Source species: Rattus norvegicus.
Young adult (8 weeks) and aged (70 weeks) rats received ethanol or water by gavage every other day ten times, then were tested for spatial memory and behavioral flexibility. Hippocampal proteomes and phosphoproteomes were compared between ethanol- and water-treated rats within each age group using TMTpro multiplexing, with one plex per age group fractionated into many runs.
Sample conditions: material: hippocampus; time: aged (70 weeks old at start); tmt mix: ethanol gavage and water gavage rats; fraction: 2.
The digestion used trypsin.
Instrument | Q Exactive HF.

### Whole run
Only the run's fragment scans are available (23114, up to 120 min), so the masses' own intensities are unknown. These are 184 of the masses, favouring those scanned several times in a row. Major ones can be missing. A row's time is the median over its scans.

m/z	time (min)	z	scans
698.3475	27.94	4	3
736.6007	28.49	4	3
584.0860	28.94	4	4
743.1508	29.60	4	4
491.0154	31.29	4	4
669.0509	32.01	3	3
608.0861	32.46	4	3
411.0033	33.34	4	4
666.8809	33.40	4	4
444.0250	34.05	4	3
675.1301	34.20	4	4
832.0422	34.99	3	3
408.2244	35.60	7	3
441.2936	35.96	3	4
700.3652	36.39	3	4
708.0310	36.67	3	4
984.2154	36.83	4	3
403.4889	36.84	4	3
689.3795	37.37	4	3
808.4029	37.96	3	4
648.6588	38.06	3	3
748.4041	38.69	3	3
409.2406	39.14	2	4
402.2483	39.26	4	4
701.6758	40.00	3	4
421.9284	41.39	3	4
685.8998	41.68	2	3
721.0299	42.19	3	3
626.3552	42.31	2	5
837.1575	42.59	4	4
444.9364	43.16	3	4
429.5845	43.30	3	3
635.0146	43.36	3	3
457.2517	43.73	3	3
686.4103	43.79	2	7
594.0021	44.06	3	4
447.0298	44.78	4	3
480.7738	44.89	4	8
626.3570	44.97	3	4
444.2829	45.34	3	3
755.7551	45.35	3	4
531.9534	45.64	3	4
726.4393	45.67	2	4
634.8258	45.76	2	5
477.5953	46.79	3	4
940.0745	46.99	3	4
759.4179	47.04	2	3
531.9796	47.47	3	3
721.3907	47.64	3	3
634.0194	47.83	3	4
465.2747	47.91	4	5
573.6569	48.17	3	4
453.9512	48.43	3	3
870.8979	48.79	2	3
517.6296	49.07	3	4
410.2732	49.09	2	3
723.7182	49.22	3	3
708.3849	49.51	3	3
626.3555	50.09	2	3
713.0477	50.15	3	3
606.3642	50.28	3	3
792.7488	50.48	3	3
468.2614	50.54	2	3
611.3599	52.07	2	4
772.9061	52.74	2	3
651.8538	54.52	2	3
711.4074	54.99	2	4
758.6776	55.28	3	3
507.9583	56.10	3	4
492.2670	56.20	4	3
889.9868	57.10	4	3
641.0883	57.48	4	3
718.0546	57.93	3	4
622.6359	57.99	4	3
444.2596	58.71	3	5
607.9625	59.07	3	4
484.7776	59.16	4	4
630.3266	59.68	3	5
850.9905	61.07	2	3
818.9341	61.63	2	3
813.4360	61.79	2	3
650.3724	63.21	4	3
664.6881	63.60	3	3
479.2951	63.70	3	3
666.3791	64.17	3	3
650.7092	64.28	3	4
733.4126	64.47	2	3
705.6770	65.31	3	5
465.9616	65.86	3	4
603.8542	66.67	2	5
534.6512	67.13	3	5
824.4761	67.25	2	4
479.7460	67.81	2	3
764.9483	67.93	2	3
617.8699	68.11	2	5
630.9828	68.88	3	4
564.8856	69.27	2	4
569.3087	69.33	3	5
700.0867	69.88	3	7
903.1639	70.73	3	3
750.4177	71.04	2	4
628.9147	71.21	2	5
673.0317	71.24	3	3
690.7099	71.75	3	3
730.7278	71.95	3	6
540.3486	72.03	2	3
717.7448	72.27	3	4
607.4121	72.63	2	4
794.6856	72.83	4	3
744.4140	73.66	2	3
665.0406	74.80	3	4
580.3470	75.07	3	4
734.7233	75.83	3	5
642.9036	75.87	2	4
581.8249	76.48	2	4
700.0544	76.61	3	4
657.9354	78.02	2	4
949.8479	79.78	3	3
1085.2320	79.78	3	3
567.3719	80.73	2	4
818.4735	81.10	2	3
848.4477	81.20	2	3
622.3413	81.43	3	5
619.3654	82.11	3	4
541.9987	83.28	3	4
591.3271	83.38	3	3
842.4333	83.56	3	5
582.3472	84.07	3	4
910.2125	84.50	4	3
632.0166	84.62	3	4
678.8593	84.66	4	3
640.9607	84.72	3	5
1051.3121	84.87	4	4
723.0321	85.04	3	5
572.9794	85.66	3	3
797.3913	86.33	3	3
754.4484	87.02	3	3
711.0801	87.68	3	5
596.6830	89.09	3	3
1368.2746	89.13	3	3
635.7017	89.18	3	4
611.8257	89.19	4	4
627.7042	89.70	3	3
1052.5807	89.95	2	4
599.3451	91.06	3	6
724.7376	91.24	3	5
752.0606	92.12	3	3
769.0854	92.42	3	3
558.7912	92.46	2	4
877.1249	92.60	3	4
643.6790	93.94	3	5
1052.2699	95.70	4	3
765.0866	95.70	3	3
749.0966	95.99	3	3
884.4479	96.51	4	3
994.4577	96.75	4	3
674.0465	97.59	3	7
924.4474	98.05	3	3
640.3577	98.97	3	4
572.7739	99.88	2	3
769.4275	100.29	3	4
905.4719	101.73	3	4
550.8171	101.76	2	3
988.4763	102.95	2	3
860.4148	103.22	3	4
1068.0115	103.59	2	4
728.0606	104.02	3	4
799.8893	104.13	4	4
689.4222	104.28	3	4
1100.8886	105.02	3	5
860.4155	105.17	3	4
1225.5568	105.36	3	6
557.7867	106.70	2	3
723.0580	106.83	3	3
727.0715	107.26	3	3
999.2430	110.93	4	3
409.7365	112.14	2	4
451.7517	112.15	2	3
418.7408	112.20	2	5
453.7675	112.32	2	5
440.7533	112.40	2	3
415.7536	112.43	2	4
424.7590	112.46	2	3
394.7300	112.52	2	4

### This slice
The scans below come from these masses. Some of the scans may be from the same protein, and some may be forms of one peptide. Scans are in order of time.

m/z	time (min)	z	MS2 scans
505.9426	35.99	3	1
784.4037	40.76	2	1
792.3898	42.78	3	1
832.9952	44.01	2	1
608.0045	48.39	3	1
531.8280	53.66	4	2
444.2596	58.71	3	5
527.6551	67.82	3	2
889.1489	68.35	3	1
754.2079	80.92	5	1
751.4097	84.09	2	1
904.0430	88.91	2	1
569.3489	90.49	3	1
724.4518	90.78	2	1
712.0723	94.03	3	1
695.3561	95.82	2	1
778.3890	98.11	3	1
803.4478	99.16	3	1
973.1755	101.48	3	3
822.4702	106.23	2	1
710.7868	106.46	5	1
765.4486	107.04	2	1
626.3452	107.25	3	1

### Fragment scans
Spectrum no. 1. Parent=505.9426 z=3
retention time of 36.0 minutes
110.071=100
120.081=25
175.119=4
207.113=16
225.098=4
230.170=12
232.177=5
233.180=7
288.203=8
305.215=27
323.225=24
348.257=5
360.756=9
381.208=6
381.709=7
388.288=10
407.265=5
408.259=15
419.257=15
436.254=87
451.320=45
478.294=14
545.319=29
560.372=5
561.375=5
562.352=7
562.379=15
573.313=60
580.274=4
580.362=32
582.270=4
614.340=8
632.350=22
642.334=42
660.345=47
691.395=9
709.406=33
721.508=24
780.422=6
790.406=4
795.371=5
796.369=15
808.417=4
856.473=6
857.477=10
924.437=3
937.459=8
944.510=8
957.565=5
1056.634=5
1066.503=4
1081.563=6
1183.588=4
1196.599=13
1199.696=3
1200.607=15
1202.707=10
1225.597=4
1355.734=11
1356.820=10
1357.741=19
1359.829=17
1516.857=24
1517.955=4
Likeliest peptide: (+304.21)-MHSFEEK(+304.21) [0.99]
Source protein: FAS-associated factor 2 (Faf2, Q5BK32)
Fragment matches:
y1: 451.32
y2: 580.36
y3: 709.41
y4: 856.47
b1: 436.25
b2: 573.31
b3: 660.35
y2-H2O: 562.35
y3-H2O: 691.40
b3-H2O: 642.33
a1: 408.26
a2: 545.32
a3: 632.35
internal HS: 225.10
immonium H: 110.07
immonium F: 120.08
intact tag: 305.22

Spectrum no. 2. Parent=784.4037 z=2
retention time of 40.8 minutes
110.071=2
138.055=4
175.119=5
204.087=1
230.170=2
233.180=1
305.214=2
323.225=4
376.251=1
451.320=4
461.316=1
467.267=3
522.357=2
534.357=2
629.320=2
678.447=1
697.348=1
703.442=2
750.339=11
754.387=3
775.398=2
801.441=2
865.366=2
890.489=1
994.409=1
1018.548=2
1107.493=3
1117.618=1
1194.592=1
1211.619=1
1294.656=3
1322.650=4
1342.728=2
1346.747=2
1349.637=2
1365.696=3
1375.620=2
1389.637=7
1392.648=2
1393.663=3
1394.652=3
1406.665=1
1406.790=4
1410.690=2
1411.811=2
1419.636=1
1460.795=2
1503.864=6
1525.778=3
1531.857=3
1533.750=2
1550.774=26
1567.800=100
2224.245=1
Likeliest peptide: (+304.21)-RIEDMMNQAR [0.90]
Source protein: Huntingtin-interacting protein 1-related protein (Hip1r, Q99PW9)
Fragment matches:
y1: 175.12
y6: 750.34
y7: 865.37
y8: 994.41
y9: 1107.49
b1: 461.32
b3: 703.44
b7: 1194.59
b8: 1322.65
b9++: 697.35
b4-NH3: 801.44
a8: 1294.66
prec-H2O++: 775.40
prec: 1567.80
intact tag: 305.21

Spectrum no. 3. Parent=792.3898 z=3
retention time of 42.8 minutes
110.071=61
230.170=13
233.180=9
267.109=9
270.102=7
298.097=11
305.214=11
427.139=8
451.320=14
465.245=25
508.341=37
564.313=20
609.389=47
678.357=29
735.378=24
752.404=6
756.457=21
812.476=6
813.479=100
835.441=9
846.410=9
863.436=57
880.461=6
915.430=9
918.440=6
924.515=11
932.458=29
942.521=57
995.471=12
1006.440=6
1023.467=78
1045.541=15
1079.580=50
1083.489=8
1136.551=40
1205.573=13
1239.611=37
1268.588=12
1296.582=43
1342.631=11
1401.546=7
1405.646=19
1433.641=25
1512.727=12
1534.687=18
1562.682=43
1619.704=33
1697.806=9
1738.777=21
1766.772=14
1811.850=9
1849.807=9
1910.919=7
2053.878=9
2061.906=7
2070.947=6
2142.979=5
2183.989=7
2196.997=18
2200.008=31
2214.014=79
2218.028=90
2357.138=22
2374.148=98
Likeliest peptide: (+304.21)-C(+57.02)VNGQC(+57.02)IC(+57.02)HEGFTGK(+304.21) [0.99]
Source protein: Tenascin (Tnc, A0A8I6ARC1)
Fragment matches:
y1: 451.32
y2: 508.34
y3: 609.39
y4: 756.46
y5: 813.48
y6: 942.52
y7: 1079.58
y8: 1239.61
y10: 1512.73
y12: 1697.81
y13: 1811.85
y14: 1910.92
b1: 465.25
b2: 564.31
b3: 678.36
b4: 735.38
b5: 863.44
b6: 1023.47
b7: 1136.55
b8: 1296.58
b9: 1433.64
b10: 1562.68
b11: 1619.70
b12: 1766.77
y6-H2O: 924.52
b5-NH3: 846.41
b6-NH3: 1006.44
b13-H2O: 1849.81
a5: 835.44
a6: 995.47
a8: 1268.59
a9: 1405.65
a10: 1534.69
a12: 1738.78
internal HE: 267.11
internal C(+57.02)H-CO: 270.10
internal C(+57.02)H: 298.10
internal C(+57.02)HE: 427.14
immonium H: 110.07
intact tag: 305.21

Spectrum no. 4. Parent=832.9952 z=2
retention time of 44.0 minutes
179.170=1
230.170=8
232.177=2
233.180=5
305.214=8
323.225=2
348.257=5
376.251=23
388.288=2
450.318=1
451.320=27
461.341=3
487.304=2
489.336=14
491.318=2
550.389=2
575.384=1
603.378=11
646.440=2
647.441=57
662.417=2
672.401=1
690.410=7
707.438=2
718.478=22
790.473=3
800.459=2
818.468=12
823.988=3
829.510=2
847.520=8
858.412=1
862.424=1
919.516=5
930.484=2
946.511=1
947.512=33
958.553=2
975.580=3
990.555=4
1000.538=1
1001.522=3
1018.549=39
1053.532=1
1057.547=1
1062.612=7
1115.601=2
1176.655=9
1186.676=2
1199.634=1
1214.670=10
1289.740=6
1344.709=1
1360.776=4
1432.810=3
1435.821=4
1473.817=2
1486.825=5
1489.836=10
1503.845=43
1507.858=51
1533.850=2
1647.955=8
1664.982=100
Likeliest peptide: (+304.21)-AINSQEAPVK(+304.21) [0.99]
Source protein: Huntingtin-interacting protein 1-related protein (Hip1r, Q99PW9)
Fragment matches:
y1: 451.32
y2: 550.39
y3: 647.44
y4: 718.48
y5: 847.52
y6: 975.58
y7: 1062.61
y8: 1176.66
y9: 1289.74
b1: 376.25
b2: 489.34
b3: 603.38
b4: 690.41
b5: 818.47
b6: 947.51
b7: 1018.55
b8: 1115.60
b9: 1214.67
y5-H2O: 829.51
y6-NH3: 958.55
b4-H2O: 672.40
b5-H2O: 800.46
b6-NH3: 930.48
b7-H2O: 1000.54
b7-NH3: 1001.52
a1: 348.26
a2: 461.34
a3: 575.38
a4: 662.42
a5: 790.47
a6: 919.52
a7: 990.56
a9: 1186.68
prec-H2O++: 823.99
prec: 1664.98
intact tag: 305.21

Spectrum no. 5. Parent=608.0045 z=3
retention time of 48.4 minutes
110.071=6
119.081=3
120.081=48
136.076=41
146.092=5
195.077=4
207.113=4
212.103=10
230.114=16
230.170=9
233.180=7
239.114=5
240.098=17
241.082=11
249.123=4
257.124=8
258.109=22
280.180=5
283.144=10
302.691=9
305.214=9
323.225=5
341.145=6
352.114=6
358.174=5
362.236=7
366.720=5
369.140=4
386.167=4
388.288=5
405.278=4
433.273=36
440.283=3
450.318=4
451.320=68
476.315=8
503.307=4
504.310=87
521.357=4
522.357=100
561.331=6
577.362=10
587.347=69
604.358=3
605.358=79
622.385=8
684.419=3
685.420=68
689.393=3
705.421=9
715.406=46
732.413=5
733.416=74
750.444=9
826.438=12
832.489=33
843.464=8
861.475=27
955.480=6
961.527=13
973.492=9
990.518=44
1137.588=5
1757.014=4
Likeliest peptide: (+304.21)-GAATQQEFYAK(+304.21) [0.99]
Source protein: Huntingtin-interacting protein 1-related protein (Hip1r, Q99PW9)
Fragment matches:
y1: 451.32
y2: 522.36
y3: 685.42
y4: 832.49
y5: 961.53
b1: 362.24
b2: 433.27
b3: 504.31
b4: 605.36
b5: 733.42
b6: 861.48
b7: 990.52
b8: 1137.59
b4-H2O: 587.35
b5-H2O: 715.41
b6-H2O: 843.46
b7-NH3: 973.49
a2: 405.28
a3: 476.32
a4: 577.36
a5: 705.42
internal TQ-H2O: 212.10
internal TQ: 230.11
internal QE-H2O: 240.10
internal QQ: 257.12
internal QE: 258.11
internal TQQ: 358.17
internal QQE: 386.17
immonium F: 120.08
immonium Y: 136.08
intact tag: 305.21

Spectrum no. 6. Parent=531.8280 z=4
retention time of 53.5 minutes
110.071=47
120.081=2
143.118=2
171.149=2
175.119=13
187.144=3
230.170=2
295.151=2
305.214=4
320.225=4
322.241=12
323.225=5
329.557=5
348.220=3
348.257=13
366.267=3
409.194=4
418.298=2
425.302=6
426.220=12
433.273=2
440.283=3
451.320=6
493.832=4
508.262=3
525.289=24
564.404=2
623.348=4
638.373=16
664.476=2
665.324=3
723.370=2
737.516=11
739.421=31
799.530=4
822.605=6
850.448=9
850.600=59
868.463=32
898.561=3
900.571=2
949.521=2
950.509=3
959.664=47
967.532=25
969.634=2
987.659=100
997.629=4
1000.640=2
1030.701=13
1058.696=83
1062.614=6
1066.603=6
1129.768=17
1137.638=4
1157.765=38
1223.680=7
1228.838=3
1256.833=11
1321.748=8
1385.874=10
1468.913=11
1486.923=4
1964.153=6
Likeliest peptide: (+304.21)-K(+304.21)LHAVVETLVNHR [0.99]
Source protein: Sorting nexin-1 (Snx1, Q99N27)
Fragment matches:
y1: 175.12
y3: 426.22
y4: 525.29
y5: 638.37
y6: 739.42
y7: 868.46
y8: 967.53
y9: 1066.60
y10: 1137.64
b1: 737.52
b2: 850.60
b3: 987.66
b4: 1058.70
b5: 1157.77
b6: 1256.83
b7: 1385.87
b8: 1486.92
y2-NH3: 295.15
y3-NH3: 409.19
y4-NH3: 508.26
y7-H2O: 850.45
y8-H2O: 949.52
y8-NH3: 950.51
b8-H2O: 1468.91
a2: 822.61
a3: 959.66
a4: 1030.70
a5: 1129.77
a6: 1228.84
immonium H: 110.07
intact tag: 305.21

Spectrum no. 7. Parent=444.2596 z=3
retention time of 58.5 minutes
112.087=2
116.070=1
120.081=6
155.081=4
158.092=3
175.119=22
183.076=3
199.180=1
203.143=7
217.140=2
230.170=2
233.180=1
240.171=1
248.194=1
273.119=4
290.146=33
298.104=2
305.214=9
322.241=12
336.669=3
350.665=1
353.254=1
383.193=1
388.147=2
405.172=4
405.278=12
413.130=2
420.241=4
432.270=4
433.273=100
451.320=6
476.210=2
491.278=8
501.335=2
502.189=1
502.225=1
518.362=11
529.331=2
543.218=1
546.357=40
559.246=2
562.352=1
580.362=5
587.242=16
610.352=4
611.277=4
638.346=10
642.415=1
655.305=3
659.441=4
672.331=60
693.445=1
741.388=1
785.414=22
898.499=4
Likeliest peptide: (+304.21)-QLLLT(-18.01)ADDR [0.90]
Source protein: Fructose-bisphosphate aldolase A (Aldoa, P05065)
Fragment matches:
y1: 175.12
y2: 290.15
y3: 405.17
y4: 476.21
y5: 559.25
y6: 672.33
y6++: 336.67
y7: 785.41
y8: 898.50
b1: 433.27
b2: 546.36
b3: 659.44
y1-NH3: 158.09
y2-NH3: 273.12
y3-NH3: 388.15
y6-NH3: 655.31
b2-NH3: 529.33
b3-NH3: 642.42
a1: 405.28
a2: 518.36
internal T(-18.01)A: 155.08
internal LT(-18.01)AD: 383.19
immonium R-NH3: 112.09
intact tag: 305.21

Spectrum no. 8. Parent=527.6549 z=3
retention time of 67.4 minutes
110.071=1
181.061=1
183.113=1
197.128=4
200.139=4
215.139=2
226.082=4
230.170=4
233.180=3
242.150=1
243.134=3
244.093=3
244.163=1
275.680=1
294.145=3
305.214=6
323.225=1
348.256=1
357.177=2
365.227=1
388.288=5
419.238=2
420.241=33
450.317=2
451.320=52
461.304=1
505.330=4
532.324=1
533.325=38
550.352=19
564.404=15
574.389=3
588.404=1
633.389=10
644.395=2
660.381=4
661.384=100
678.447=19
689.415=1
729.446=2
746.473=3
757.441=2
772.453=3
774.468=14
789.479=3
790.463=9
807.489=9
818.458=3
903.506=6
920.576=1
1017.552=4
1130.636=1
Likeliest peptide: (+304.21)-DLQIENLK(+304.21) [0.99]
Source protein: Huntingtin-interacting protein 1-related protein (Hip1r, Q99PW9)
Fragment matches:
y1: 451.32
y2: 564.40
y3: 678.45
y4: 807.49
y5: 920.58
b1: 420.24
b2: 533.33
b3: 661.38
b4: 774.47
b5: 903.51
b6: 1017.55
b7: 1130.64
y4-H2O: 789.48
y4-NH3: 790.46
b4-NH3: 757.44
a2: 505.33
a3: 633.39
a4: 746.47
internal IE-CO: 215.14
internal EN-H2O: 226.08
internal LQ: 242.15
internal IE: 243.13
internal EN: 244.09
internal IEN: 357.18
intact tag: 305.21

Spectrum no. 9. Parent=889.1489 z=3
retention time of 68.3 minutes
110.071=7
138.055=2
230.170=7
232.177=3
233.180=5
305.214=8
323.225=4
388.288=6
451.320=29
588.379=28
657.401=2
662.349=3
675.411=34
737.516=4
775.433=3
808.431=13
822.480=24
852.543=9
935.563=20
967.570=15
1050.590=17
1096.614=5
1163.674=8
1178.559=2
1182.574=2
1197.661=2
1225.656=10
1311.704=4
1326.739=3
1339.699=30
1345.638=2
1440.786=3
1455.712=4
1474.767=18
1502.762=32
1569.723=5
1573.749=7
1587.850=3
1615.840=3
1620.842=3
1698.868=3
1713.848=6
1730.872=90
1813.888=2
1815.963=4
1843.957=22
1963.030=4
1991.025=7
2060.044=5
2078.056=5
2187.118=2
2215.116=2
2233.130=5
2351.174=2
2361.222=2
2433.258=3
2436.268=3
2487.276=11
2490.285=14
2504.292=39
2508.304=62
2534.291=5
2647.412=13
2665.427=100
Likeliest peptide: (+304.21)-K(+304.21)DDEENYLDLFSHK(+304.21) [0.99]
Source protein: KH domain-containing, RNA-binding, signal transduction-associated protein 1 (Khdrbs1, Q91V33)
Fragment matches:
y1: 451.32
y2: 588.38
y3: 675.41
y4: 822.48
y5: 935.56
y6: 1050.59
y7: 1163.67
y8: 1326.74
y9: 1440.79
y11: 1698.87
y12: 1813.89
b1: 737.52
b2: 852.54
b3: 967.57
b4: 1096.61
b5: 1225.66
b6: 1339.70
b7: 1502.76
b8: 1615.84
b8++: 808.43
b9: 1730.87
b10: 1843.96
b11: 1991.03
b12: 2078.06
b13: 2215.12
y3-H2O: 657.40
b9-NH3: 1713.85
b12-H2O: 2060.04
a5: 1197.66
a6: 1311.70
a7: 1474.77
a8: 1587.85
a10: 1815.96
a11: 1963.03
a13: 2187.12
prec: 2665.43
immonium H: 110.07
intact tag: 305.21

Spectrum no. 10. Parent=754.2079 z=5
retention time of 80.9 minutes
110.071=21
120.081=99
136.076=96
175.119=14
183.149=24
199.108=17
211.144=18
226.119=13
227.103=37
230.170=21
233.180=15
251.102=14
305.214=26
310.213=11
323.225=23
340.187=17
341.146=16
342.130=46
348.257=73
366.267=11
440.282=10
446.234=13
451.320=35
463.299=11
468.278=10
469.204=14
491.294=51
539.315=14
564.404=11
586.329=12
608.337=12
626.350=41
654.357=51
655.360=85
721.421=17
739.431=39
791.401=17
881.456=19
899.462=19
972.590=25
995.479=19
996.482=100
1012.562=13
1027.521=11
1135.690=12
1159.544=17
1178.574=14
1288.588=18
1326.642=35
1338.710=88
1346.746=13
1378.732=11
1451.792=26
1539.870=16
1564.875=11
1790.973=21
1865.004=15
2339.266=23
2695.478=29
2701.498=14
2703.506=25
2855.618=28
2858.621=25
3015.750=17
Likeliest peptide: (+304.21)-YASIC(+57.02)QQNGIVPIVEPEILPD(-18.01)GDHDLK(+304.21)R [0.20]; else (+304.21)-YASIC(+57.02)QQNGIVPIVEPEILPDGD(-18.01)HDLK(+304.21)R [0.20]
Source protein: Fructose-bisphosphate aldolase A (Aldoa, P05065) (or a close relative), if the peptide is right
Fragment matches, taking the likeliest candidate:
y1: 175.12
y5: 972.59
y9: 1338.71
y10: 1451.79
y11: 1564.88
y13: 1790.97
b1: 468.28
b2: 539.32
b3: 626.35
b4: 739.43
b5: 899.46
b6: 1027.52
b9: 1326.64
b3-H2O: 608.34
b4-H2O: 721.42
b5-H2O: 881.46
a1: 440.28
internal IVP: 310.21
internal PEI: 340.19
immonium H: 110.07
immonium Y: 136.08
intact tag: 305.21

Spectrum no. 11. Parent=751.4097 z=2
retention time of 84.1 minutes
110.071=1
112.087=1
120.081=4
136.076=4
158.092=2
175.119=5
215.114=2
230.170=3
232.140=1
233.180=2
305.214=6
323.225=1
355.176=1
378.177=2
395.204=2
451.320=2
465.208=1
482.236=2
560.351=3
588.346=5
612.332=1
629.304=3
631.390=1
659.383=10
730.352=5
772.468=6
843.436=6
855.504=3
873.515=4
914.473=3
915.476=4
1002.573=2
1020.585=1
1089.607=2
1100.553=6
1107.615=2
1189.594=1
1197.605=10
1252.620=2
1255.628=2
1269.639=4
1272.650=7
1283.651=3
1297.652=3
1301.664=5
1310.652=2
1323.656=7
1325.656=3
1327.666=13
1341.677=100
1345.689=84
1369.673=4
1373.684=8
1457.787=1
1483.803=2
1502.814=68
Likeliest peptide: (+304.21)-PWALTFSYGR [0.99]
Source protein: Fructose-bisphosphate aldolase A (Aldoa, P05065) (or a close relative)
Fragment matches:
y1: 175.12
y2: 232.14
y3: 395.20
y4: 482.24
y5: 629.30
y6: 730.35
y7: 843.44
y8: 914.47
y9: 1100.55
b2: 588.35
b3: 659.38
b4: 772.47
b5: 873.52
b6: 1020.59
b7: 1107.62
y1-NH3: 158.09
y2-NH3: 215.11
y3-NH3: 378.18
y4-NH3: 465.21
b5-H2O: 855.50
b6-H2O: 1002.57
b7-H2O: 1089.61
a2: 560.35
a3: 631.39
immonium R-NH3: 112.09
immonium F: 120.08
immonium Y: 136.08
intact tag: 305.21

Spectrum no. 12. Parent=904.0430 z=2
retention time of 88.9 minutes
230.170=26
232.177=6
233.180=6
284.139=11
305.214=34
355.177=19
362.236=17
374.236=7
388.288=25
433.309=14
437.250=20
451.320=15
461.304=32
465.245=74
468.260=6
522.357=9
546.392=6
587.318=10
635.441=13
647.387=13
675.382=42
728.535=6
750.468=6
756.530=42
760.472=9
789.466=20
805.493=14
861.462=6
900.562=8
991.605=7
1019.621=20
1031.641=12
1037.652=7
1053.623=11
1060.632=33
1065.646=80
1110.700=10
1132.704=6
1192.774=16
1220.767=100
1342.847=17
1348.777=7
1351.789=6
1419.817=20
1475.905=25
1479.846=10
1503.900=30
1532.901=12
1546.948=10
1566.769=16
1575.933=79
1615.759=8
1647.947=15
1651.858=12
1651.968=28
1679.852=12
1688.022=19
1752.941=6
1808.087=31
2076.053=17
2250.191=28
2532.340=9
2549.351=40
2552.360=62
Likeliest peptide: (+304.21)-C(+57.02)PLLK(+304.21)PWALT [0.99]
Source protein: Fructose-bisphosphate aldolase A (Aldoa, P05065)
Fragment matches:
y5: 587.32
y6: 1019.62
y7: 1132.70
y9: 1342.85
b1: 465.25
b3: 675.38
b5: 1220.77
b7: 1503.90
b9: 1688.02
a1: 437.25
a3: 647.39
a5: 1192.77
a7: 1475.91
internal PWA: 355.18
internal PWAL: 468.26
internal PLLK(+304.21): 756.53
intact tag: 305.21

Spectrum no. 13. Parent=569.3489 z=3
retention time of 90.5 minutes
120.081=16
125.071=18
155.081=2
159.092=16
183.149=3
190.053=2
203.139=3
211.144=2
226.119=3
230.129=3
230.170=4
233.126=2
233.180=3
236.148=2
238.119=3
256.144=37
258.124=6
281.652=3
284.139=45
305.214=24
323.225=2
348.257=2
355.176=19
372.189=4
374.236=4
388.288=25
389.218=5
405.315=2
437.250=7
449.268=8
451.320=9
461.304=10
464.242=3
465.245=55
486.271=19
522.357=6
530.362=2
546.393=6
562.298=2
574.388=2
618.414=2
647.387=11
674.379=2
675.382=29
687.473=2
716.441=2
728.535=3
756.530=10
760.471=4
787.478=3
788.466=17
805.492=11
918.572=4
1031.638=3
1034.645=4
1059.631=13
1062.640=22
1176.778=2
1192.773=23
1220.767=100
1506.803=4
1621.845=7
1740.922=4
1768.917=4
Relative to scan 12, this peptide measures about 101.05 Da lighter. Shared peaks include that scan's b1, b3 and b5. Shifted by that mass: scan 12's y5 to 486.27 (y4 here), y6 to 918.57 (y5 here).
Likeliest peptide: (+304.21)-C(+57.02)PLLK(+304.21)PWAL [0.99]
Source protein: Fructose-bisphosphate aldolase A (Aldoa, P05065)
Fragment matches:
y2: 203.14
y3: 389.22
y4: 486.27
y5: 918.57
b1: 465.25
b2: 562.30
b3: 675.38
b4: 788.47
b5: 1220.77
a1: 437.25
a3: 647.39
a4: 760.47
a5: 1192.77
internal PL-CO: 183.15
internal PL: 211.14
internal WA-CO: 230.13
internal PW-CO: 256.14
internal WA: 258.12
internal PW: 284.14
internal PWA: 355.18
internal K(+304.21)P: 530.36
internal LK(+304.21): 546.39
internal K(+304.21)PW: 716.44
internal PLLK(+304.21): 756.53
internal K(+304.21)PWA: 787.48
immonium W: 159.09
intact tag: 305.21

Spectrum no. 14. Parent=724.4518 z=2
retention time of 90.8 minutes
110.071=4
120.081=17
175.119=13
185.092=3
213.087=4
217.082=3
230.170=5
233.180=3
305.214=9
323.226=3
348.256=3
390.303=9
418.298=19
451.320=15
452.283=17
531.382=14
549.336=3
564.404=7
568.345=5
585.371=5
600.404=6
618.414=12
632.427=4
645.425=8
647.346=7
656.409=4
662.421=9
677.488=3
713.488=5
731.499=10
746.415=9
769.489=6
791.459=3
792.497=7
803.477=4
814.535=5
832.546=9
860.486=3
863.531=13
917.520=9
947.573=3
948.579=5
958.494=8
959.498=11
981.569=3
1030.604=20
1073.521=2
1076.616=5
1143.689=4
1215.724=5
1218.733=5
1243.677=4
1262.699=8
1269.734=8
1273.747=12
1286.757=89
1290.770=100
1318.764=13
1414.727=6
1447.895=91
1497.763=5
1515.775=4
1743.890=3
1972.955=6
Likeliest peptide: (+304.21)-IINFAPSLLR [0.99]
Source protein: Importin 8 (Ipo8, A0A0G2K6J6)
Fragment matches:
y1: 175.12
y5: 585.37
y6: 656.41
y7: 803.48
y8: 917.52
y9: 1030.60
b1: 418.30
b2: 531.38
b3: 645.43
b4: 792.50
b5: 863.53
y5-NH3: 568.35
a1: 390.30
prec: 1447.90
immonium F: 120.08
intact tag: 305.21
Likely co-fragmented peptide: (+304.21)-FPLESAFDPDVGTNSLR/3 at m/z 723.71, with b2 549.34, y6 647.35, b3 662.42, y7 746.42, b4 791.46, y9 958.49, y10 1073.52

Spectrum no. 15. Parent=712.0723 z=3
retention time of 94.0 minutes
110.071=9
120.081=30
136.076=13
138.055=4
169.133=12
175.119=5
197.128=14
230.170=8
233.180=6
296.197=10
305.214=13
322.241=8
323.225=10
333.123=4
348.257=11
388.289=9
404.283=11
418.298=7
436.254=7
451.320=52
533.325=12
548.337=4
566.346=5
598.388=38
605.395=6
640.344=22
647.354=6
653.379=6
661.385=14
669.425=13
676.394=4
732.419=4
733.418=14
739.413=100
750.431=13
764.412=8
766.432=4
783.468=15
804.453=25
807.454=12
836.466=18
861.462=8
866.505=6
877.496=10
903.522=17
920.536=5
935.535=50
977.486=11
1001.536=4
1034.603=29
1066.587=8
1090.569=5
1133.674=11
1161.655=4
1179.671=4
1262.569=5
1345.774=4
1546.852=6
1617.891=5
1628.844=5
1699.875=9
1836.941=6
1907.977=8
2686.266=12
Likeliest peptide: (+304.21)-MFGVPVVVAM(+15.99)NAFK(+304.21) [0.99]
Source protein: C-1-tetrahydrofolate synthase, cytoplasmic (Mthfd1, P27653)
Fragment matches:
y1: 451.32
y2: 598.39
y3: 669.43
y4: 783.47
y6: 1001.54
b1: 436.25
b3: 640.34
b4: 739.41
b5: 836.47
b6: 935.54
b7: 1034.60
b8: 1133.67
y5-CH4SO: 866.51
internal VP-CO: 169.13
internal VP: 197.13
internal VPV: 296.20
internal AM(+15.99)N: 333.12
immonium F: 120.08
intact tag: 305.21

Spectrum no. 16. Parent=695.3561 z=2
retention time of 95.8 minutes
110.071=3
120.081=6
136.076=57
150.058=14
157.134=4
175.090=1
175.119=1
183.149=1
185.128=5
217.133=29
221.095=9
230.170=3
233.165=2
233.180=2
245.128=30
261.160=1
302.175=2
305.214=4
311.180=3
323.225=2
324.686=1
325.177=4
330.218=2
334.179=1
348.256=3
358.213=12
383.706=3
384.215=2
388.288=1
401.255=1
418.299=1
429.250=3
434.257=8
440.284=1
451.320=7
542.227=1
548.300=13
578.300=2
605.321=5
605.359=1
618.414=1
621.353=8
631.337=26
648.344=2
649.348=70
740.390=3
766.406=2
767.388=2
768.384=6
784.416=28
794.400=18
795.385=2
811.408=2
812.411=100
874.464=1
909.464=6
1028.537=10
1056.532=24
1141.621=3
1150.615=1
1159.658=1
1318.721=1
Likeliest peptide: (+304.21)-ENTYPFLAM [0.99]
Source protein: FAS-associated factor 2 (Faf2, Q5BK32)
Fragment matches:
y1: 150.06
y2: 221.10
y3: 334.18
y5: 578.30
b1: 434.26
b2: 548.30
b3: 649.35
b4: 812.41
b5: 909.46
b6: 1056.53
b3-H2O: 631.34
b4-H2O: 794.40
b4-NH3: 795.39
a3: 621.35
a4: 784.42
a6: 1028.54
internal LA-CO: 157.13
internal LA: 185.13
internal PF-CO: 217.13
internal FL-CO: 233.17
internal PF: 245.13
internal FL: 261.16
internal PFL: 358.21
internal PFLA: 429.25
immonium F: 120.08
immonium Y: 136.08
intact tag: 305.21

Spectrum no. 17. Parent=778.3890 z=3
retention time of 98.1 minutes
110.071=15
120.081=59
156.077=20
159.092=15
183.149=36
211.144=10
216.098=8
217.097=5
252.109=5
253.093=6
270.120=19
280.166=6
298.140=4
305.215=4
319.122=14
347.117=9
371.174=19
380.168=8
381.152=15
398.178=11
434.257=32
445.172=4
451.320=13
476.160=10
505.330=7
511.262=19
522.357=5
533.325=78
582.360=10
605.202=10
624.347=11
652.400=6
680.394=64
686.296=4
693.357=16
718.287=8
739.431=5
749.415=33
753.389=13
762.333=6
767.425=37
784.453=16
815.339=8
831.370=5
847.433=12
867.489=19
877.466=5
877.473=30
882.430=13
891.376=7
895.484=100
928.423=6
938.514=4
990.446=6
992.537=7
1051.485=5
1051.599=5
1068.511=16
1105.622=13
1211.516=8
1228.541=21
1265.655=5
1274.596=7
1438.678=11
Likeliest peptide: (+304.21)-EVFSQPIC(+57.02)WEELLQNH [0.99]
Source protein: Striatin interacting protein 2 (Strip2, A0A8I6G7M4)
Fragment matches:
y1: 156.08
y2: 270.12
y3: 398.18
y4: 511.26
y5: 624.35
y6: 753.39
y7: 882.43
y8: 1068.51
y9: 1228.54
y11: 1438.68
b1: 434.26
b2: 533.33
b3: 680.39
b4: 767.43
b5: 895.48
b6: 992.54
b7: 1105.62
b8: 1265.66
y2-H2O: 252.11
y2-NH3: 253.09
y3-H2O: 380.17
y3-NH3: 381.15
y8-NH3: 1051.49
y9-NH3: 1211.52
b4-H2O: 749.42
b5-H2O: 877.47
a2: 505.33
a3: 652.40
a4: 739.43
a5: 867.49
internal PI-CO: 183.15
internal PI: 211.14
internal SQ: 216.10
internal C(+57.02)W-CO: 319.12
internal C(+57.02)W: 347.12
internal PIC(+57.02): 371.17
internal WEE: 445.17
internal C(+57.02)WE: 476.16
internal C(+57.02)WEE: 605.20
internal PIC(+57.02)WE: 686.30
internal PIC(+57.02)WEE: 815.34
immonium H: 110.07
immonium F: 120.08
immonium W: 159.09
intact tag: 305.22

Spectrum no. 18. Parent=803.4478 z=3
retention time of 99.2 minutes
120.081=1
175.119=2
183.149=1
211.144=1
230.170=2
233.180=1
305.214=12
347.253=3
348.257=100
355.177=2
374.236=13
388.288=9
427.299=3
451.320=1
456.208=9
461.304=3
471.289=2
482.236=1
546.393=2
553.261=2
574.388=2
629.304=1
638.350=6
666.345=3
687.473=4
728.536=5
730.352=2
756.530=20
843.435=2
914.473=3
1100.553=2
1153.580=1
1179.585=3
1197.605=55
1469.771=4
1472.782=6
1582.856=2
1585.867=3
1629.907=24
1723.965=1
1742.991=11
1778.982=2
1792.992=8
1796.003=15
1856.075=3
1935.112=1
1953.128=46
Compared with scan 11, this peptide measures about 906.52 Da heavier. The peaks in common include that scan's y1, y4, y5, y6, y7, y8 and y9.
Likeliest peptide: (+304.21)-C(+47.98)PLLK(+304.21)PWALTFSYGR [0.90]
Source protein: Fructose-bisphosphate aldolase A (Aldoa, P05065)
Fragment matches:
y1: 175.12
y4: 482.24
y5: 629.30
y6: 730.35
y7: 843.44
y8: 914.47
y9: 1100.55
y10: 1197.61
y11: 1629.91
y12: 1742.99
y13: 1856.08
y14: 1953.13
b1: 456.21
b2: 553.26
b3: 666.35
y10-H2O: 1179.59
y14-H2O: 1935.11
a3: 638.35
internal PL-CO: 183.15
internal PL: 211.14
internal PWA: 355.18
internal LK(+304.21): 546.39
internal PLLK(+304.21): 756.53
immonium F: 120.08
intact tag: 305.21

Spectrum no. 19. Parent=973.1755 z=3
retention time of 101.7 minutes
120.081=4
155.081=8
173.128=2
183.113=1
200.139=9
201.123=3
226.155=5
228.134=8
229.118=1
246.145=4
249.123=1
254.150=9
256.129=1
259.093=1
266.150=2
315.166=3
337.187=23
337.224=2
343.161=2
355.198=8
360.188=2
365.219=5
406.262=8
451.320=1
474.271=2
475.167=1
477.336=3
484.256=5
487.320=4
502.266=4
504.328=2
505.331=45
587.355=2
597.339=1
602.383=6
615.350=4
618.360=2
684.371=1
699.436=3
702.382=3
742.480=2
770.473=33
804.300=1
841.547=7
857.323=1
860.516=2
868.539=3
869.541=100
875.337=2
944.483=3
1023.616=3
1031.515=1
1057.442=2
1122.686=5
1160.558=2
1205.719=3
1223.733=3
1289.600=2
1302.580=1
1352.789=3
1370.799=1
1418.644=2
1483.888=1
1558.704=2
Likeliest peptide: (+304.21)-TVPPAVPGVTFLSGGQSEEEASLNLN [0.50]; else (+304.21)-TVPPAVPGVTFLSGGQSEEEASINLN [0.50]
Source protein: Fructose-bisphosphate aldolase A (Aldoa, P05065) (or a close relative)
Fragment matches, taking the likeliest candidate:
y2: 246.15
y3: 360.19
b1: 406.26
b2: 505.33
b3: 602.38
b4: 699.44
b5: 770.47
b6: 869.54
b8: 1023.62
b9: 1122.69
b10: 1223.73
b11: 1370.80
b12: 1483.89
y2-H2O: 228.13
y2-NH3: 229.12
y3-NH3: 343.16
b2-H2O: 487.32
b10-H2O: 1205.72
b11-H2O: 1352.79
a2: 477.34
a5: 742.48
a6: 841.55
internal PG: 155.08
internal VT-CO: 173.13
internal VT-H2O: 183.11
internal VT: 201.12
internal TF: 249.12
internal VPG: 254.15
internal EE: 259.09
internal PPA: 266.15
internal SLN: 315.17
internal PGVT: 355.20
internal VPPA: 365.22
internal SEEE: 475.17
internal PGVTF: 502.27
internal PGVTFL: 615.35
immonium F: 120.08

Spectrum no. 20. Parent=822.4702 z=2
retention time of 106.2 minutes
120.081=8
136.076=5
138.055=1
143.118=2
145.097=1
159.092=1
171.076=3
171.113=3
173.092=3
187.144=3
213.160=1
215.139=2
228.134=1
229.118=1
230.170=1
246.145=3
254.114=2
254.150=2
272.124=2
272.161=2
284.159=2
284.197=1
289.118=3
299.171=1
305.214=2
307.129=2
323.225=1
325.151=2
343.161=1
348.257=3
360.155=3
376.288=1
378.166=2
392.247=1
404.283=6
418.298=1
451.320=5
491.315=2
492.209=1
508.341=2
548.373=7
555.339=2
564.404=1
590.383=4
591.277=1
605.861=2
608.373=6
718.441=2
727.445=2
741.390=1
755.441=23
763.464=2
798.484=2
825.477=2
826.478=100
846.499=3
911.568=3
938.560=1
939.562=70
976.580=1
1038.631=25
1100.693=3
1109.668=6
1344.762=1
Likeliest peptide: (+304.21)-VFGFAIVATSTLN [0.99]
Source protein: Vesicular glutamate transporter 1 (Slc17a7, Q62634)
Fragment matches:
y2: 246.15
b1: 404.28
b3: 608.37
b4: 755.44
b5: 826.48
b6: 939.56
b7: 1038.63
b8: 1109.67
y2-H2O: 228.13
y2-NH3: 229.12
a1: 376.29
a4: 727.45
a5: 798.48
a6: 911.57
internal VA-CO: 143.12
internal AT-CO: 145.10
internal VA: 171.11
internal AT: 173.09
internal TL-CO: 187.14
internal IV: 213.16
internal TL: 215.14
internal VAT-H2O: 254.15
internal VAT: 272.16
internal AIV: 284.20
immonium F: 120.08
intact tag: 305.21

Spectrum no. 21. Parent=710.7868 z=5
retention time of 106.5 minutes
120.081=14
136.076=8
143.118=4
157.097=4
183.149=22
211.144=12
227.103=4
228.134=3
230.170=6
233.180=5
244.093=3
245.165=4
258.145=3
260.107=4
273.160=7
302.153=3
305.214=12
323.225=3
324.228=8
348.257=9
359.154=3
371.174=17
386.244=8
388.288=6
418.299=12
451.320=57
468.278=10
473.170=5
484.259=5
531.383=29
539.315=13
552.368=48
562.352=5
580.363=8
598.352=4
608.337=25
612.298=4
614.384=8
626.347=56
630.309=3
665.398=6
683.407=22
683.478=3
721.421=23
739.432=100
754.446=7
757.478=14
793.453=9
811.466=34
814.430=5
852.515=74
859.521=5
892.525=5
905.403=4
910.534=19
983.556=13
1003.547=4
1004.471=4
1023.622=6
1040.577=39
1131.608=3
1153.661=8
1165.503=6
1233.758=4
Likeliest peptide: (+304.21)-YASILMGISN(+0.98)GVGTLSGMVC(+57.02)PLIVGAMTK(+304.21) [0.80]; else (+304.21)-YASILMGISNGVGTLSGMVC(+57.02)PIIVGAMTK(+304.21) picked at isotope +1 [0.10]
Source protein: Vesicular glutamate transporter 1 (Slc17a7, Q62634) (or a close relative)
Fragment matches, taking the likeliest candidate:
y1: 451.32
y2: 552.37
y3: 683.41
y4: 754.45
y5: 811.47
y6: 910.53
y7: 1023.62
y9: 1233.76
b1: 468.28
b2: 539.32
b3: 626.35
b4: 739.43
b5: 852.52
b6: 983.56
b7: 1040.58
b8: 1153.66
y3-H2O: 665.40
y5-H2O: 793.45
y6-H2O: 892.53
b3-H2O: 608.34
b4-H2O: 721.42
a3: 598.35
internal GV: 157.10
internal PL-CO: 183.15
internal PL: 211.14
internal VGA: 228.13
internal GIS: 258.15
internal VC(+57.02): 260.11
internal LMG: 302.15
internal PLI: 324.23
internal SN(+0.98)GV: 359.15
internal C(+57.02)PL: 371.17
internal C(+57.02)PLI: 484.26
immonium Y: 136.08
intact tag: 305.21

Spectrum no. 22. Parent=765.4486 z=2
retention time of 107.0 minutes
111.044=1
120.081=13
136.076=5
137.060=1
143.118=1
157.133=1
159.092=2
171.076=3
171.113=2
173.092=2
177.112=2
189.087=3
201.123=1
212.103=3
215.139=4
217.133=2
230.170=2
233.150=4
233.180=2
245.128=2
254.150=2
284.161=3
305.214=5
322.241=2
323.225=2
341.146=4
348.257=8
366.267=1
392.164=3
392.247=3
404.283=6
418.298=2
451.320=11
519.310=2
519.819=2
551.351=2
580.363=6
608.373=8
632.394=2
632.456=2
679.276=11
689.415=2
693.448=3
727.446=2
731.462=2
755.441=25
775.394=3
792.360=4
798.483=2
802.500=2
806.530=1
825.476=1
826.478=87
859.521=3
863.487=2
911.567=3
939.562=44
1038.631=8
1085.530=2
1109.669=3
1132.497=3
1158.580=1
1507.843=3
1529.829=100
Against scan 20, the neutral mass is about 114.04 Da lighter. Recurring here: scan 20's b1, b3, b4, b5, b6, b7 and b8.
Likeliest peptide: (+304.21)-VFGFAIVATSTL [0.99]
Source protein: Vesicular glutamate transporter 1 (Slc17a7, Q62634)
Fragment matches:
y2: 233.15
b1: 404.28
b2: 551.35
b3: 608.37
b4: 755.44
b5: 826.48
b6: 939.56
b7: 1038.63
b8: 1109.67
y2-H2O: 215.14
a4: 727.45
a5: 798.48
a6: 911.57
internal VA-CO: 143.12
internal TS-H2O: 171.08
internal VA: 171.11
internal AT: 173.09
internal TS: 189.09
immonium F: 120.08
intact tag: 305.21

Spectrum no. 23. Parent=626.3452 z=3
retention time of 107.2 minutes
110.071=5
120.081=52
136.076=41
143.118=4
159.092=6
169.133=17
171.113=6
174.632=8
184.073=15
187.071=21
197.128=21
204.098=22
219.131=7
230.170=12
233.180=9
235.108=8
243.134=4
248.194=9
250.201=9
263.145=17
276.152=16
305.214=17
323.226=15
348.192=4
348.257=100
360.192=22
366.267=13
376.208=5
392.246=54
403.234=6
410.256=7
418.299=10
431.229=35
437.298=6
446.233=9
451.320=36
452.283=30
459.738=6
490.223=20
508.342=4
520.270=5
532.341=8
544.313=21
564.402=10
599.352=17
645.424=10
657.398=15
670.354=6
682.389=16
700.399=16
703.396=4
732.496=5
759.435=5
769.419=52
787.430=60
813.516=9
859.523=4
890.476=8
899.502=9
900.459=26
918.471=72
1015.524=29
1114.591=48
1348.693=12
Likeliest peptide: (+304.21)-FFTSMPVYAIIVAN [0.99]
Source protein: Vesicular glutamate transporter 1 (Slc17a7, Q62634) (or a close relative)
Fragment matches:
y2: 204.10
b1: 452.28
b2: 599.35
b3: 700.40
b4: 787.43
b5: 918.47
b6: 1015.52
b7: 1114.59
b9: 1348.69
y2-NH3: 187.07
b3-H2O: 682.39
b4-H2O: 769.42
b5-H2O: 900.46
a4: 759.44
a5: 890.48
internal VA-CO: 143.12
internal PV-CO: 169.13
internal VA: 171.11
internal PV: 197.13
internal YA: 235.11
internal YAI: 348.19
internal PVY: 360.19
internal PVYA: 431.23
internal PVYAI: 544.31
internal PVYAII: 657.40
immonium F: 120.08
immonium Y: 136.08
intact tag: 305.21

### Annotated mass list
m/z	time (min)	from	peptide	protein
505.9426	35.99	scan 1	(+304.21)-MHSFEEK(+304.21)	Faf2
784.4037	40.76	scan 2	(+304.21)-RIEDMMNQAR	Hip1r
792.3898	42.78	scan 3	(+304.21)-C(+57.02)VNGQC(+57.02)IC(+57.02)HEGFTGK(+304.21)	Tnc
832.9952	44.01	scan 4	(+304.21)-AINSQEAPVK(+304.21)	Hip1r
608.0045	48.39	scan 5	(+304.21)-GAATQQEFYAK(+304.21)	Hip1r
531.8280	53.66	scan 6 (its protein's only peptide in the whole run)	(+304.21)-K(+304.21)LHAVVETLVNHR	Snx1 (rests on one peptide)
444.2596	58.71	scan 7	(+304.21)-QLLLT(-18.01)ADDR	Aldoa
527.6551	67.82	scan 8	(+304.21)-DLQIENLK(+304.21)	Hip1r
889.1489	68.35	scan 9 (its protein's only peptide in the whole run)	(+304.21)-K(+304.21)DDEENYLDLFSHK(+304.21)	Khdrbs1 (rests on one peptide)
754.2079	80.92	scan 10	(+304.21)-YASIC(+57.02)QQNGIVPIVEPEILPD(-18.01)GDHDLK(+304.21)R (only a guess)	Aldoa (or a close relative), if the peptide is right
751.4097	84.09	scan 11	(+304.21)-PWALTFSYGR	Aldoa (or a close relative)
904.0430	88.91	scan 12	(+304.21)-C(+57.02)PLLK(+304.21)PWALT	Aldoa
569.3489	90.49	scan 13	(+304.21)-C(+57.02)PLLK(+304.21)PWAL	Aldoa
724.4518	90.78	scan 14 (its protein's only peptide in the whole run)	(+304.21)-IINFAPSLLR	Ipo8 (rests on one peptide)
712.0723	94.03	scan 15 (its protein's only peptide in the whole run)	(+304.21)-MFGVPVVVAM(+15.99)NAFK(+304.21)	Mthfd1 (rests on one peptide)
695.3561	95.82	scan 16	(+304.21)-ENTYPFLAM	Faf2
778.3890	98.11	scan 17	(+304.21)-EVFSQPIC(+57.02)WEELLQNH	Strip2
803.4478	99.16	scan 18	(+304.21)-C(+47.98)PLLK(+304.21)PWALTFSYGR	Aldoa
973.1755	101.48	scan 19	(+304.21)-TVPPAVPGVTFLSGGQSEEEASLNLN (I or L uncertain)	Aldoa (or a close relative)
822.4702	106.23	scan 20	(+304.21)-VFGFAIVATSTLN	Slc17a7
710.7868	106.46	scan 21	(+304.21)-YASILMGISN(+0.98)GVGTLSGMVC(+57.02)PLIVGAMTK(+304.21) (I or L uncertain)	Slc17a7 (or a close relative)
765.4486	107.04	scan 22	(+304.21)-VFGFAIVATSTL	Slc17a7
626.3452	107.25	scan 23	(+304.21)-FFTSMPVYAIIVAN	Slc17a7 (or a close relative)

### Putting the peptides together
- Scans 1 and 16: 2 peptides of FAS-associated factor 2 (Faf2, Q5BK32). These scans cover residues 41-47 and 128-136 of its 346 residues.
- Scans 2, 4, 5 and 8: 4 peptides of Huntingtin-interacting protein 1-related protein (Hip1r, Q99PW9). These scans cover residues 50-59, 366-373, 811-820 and 865-875 of its 1079 residues.
- Scans 7, 11, 12, 13, 18 and 19: 6 peptides of Fructose-bisphosphate aldolase A (Aldoa, P05065). These scans cover residues 61-69, 260-285 and 290-304 of its 364 residues. 2 of the peptides could also come from a close relative. Scan 10 may belong here too.
- Scans 20, 21, 22 and 23: 4 peptides of Vesicular glutamate transporter 1 (Slc17a7, Q62634). These scans cover residues 146-158, 298-311 and 433-461 of its 560 residues. 2 of the peptides could also come from a close relative.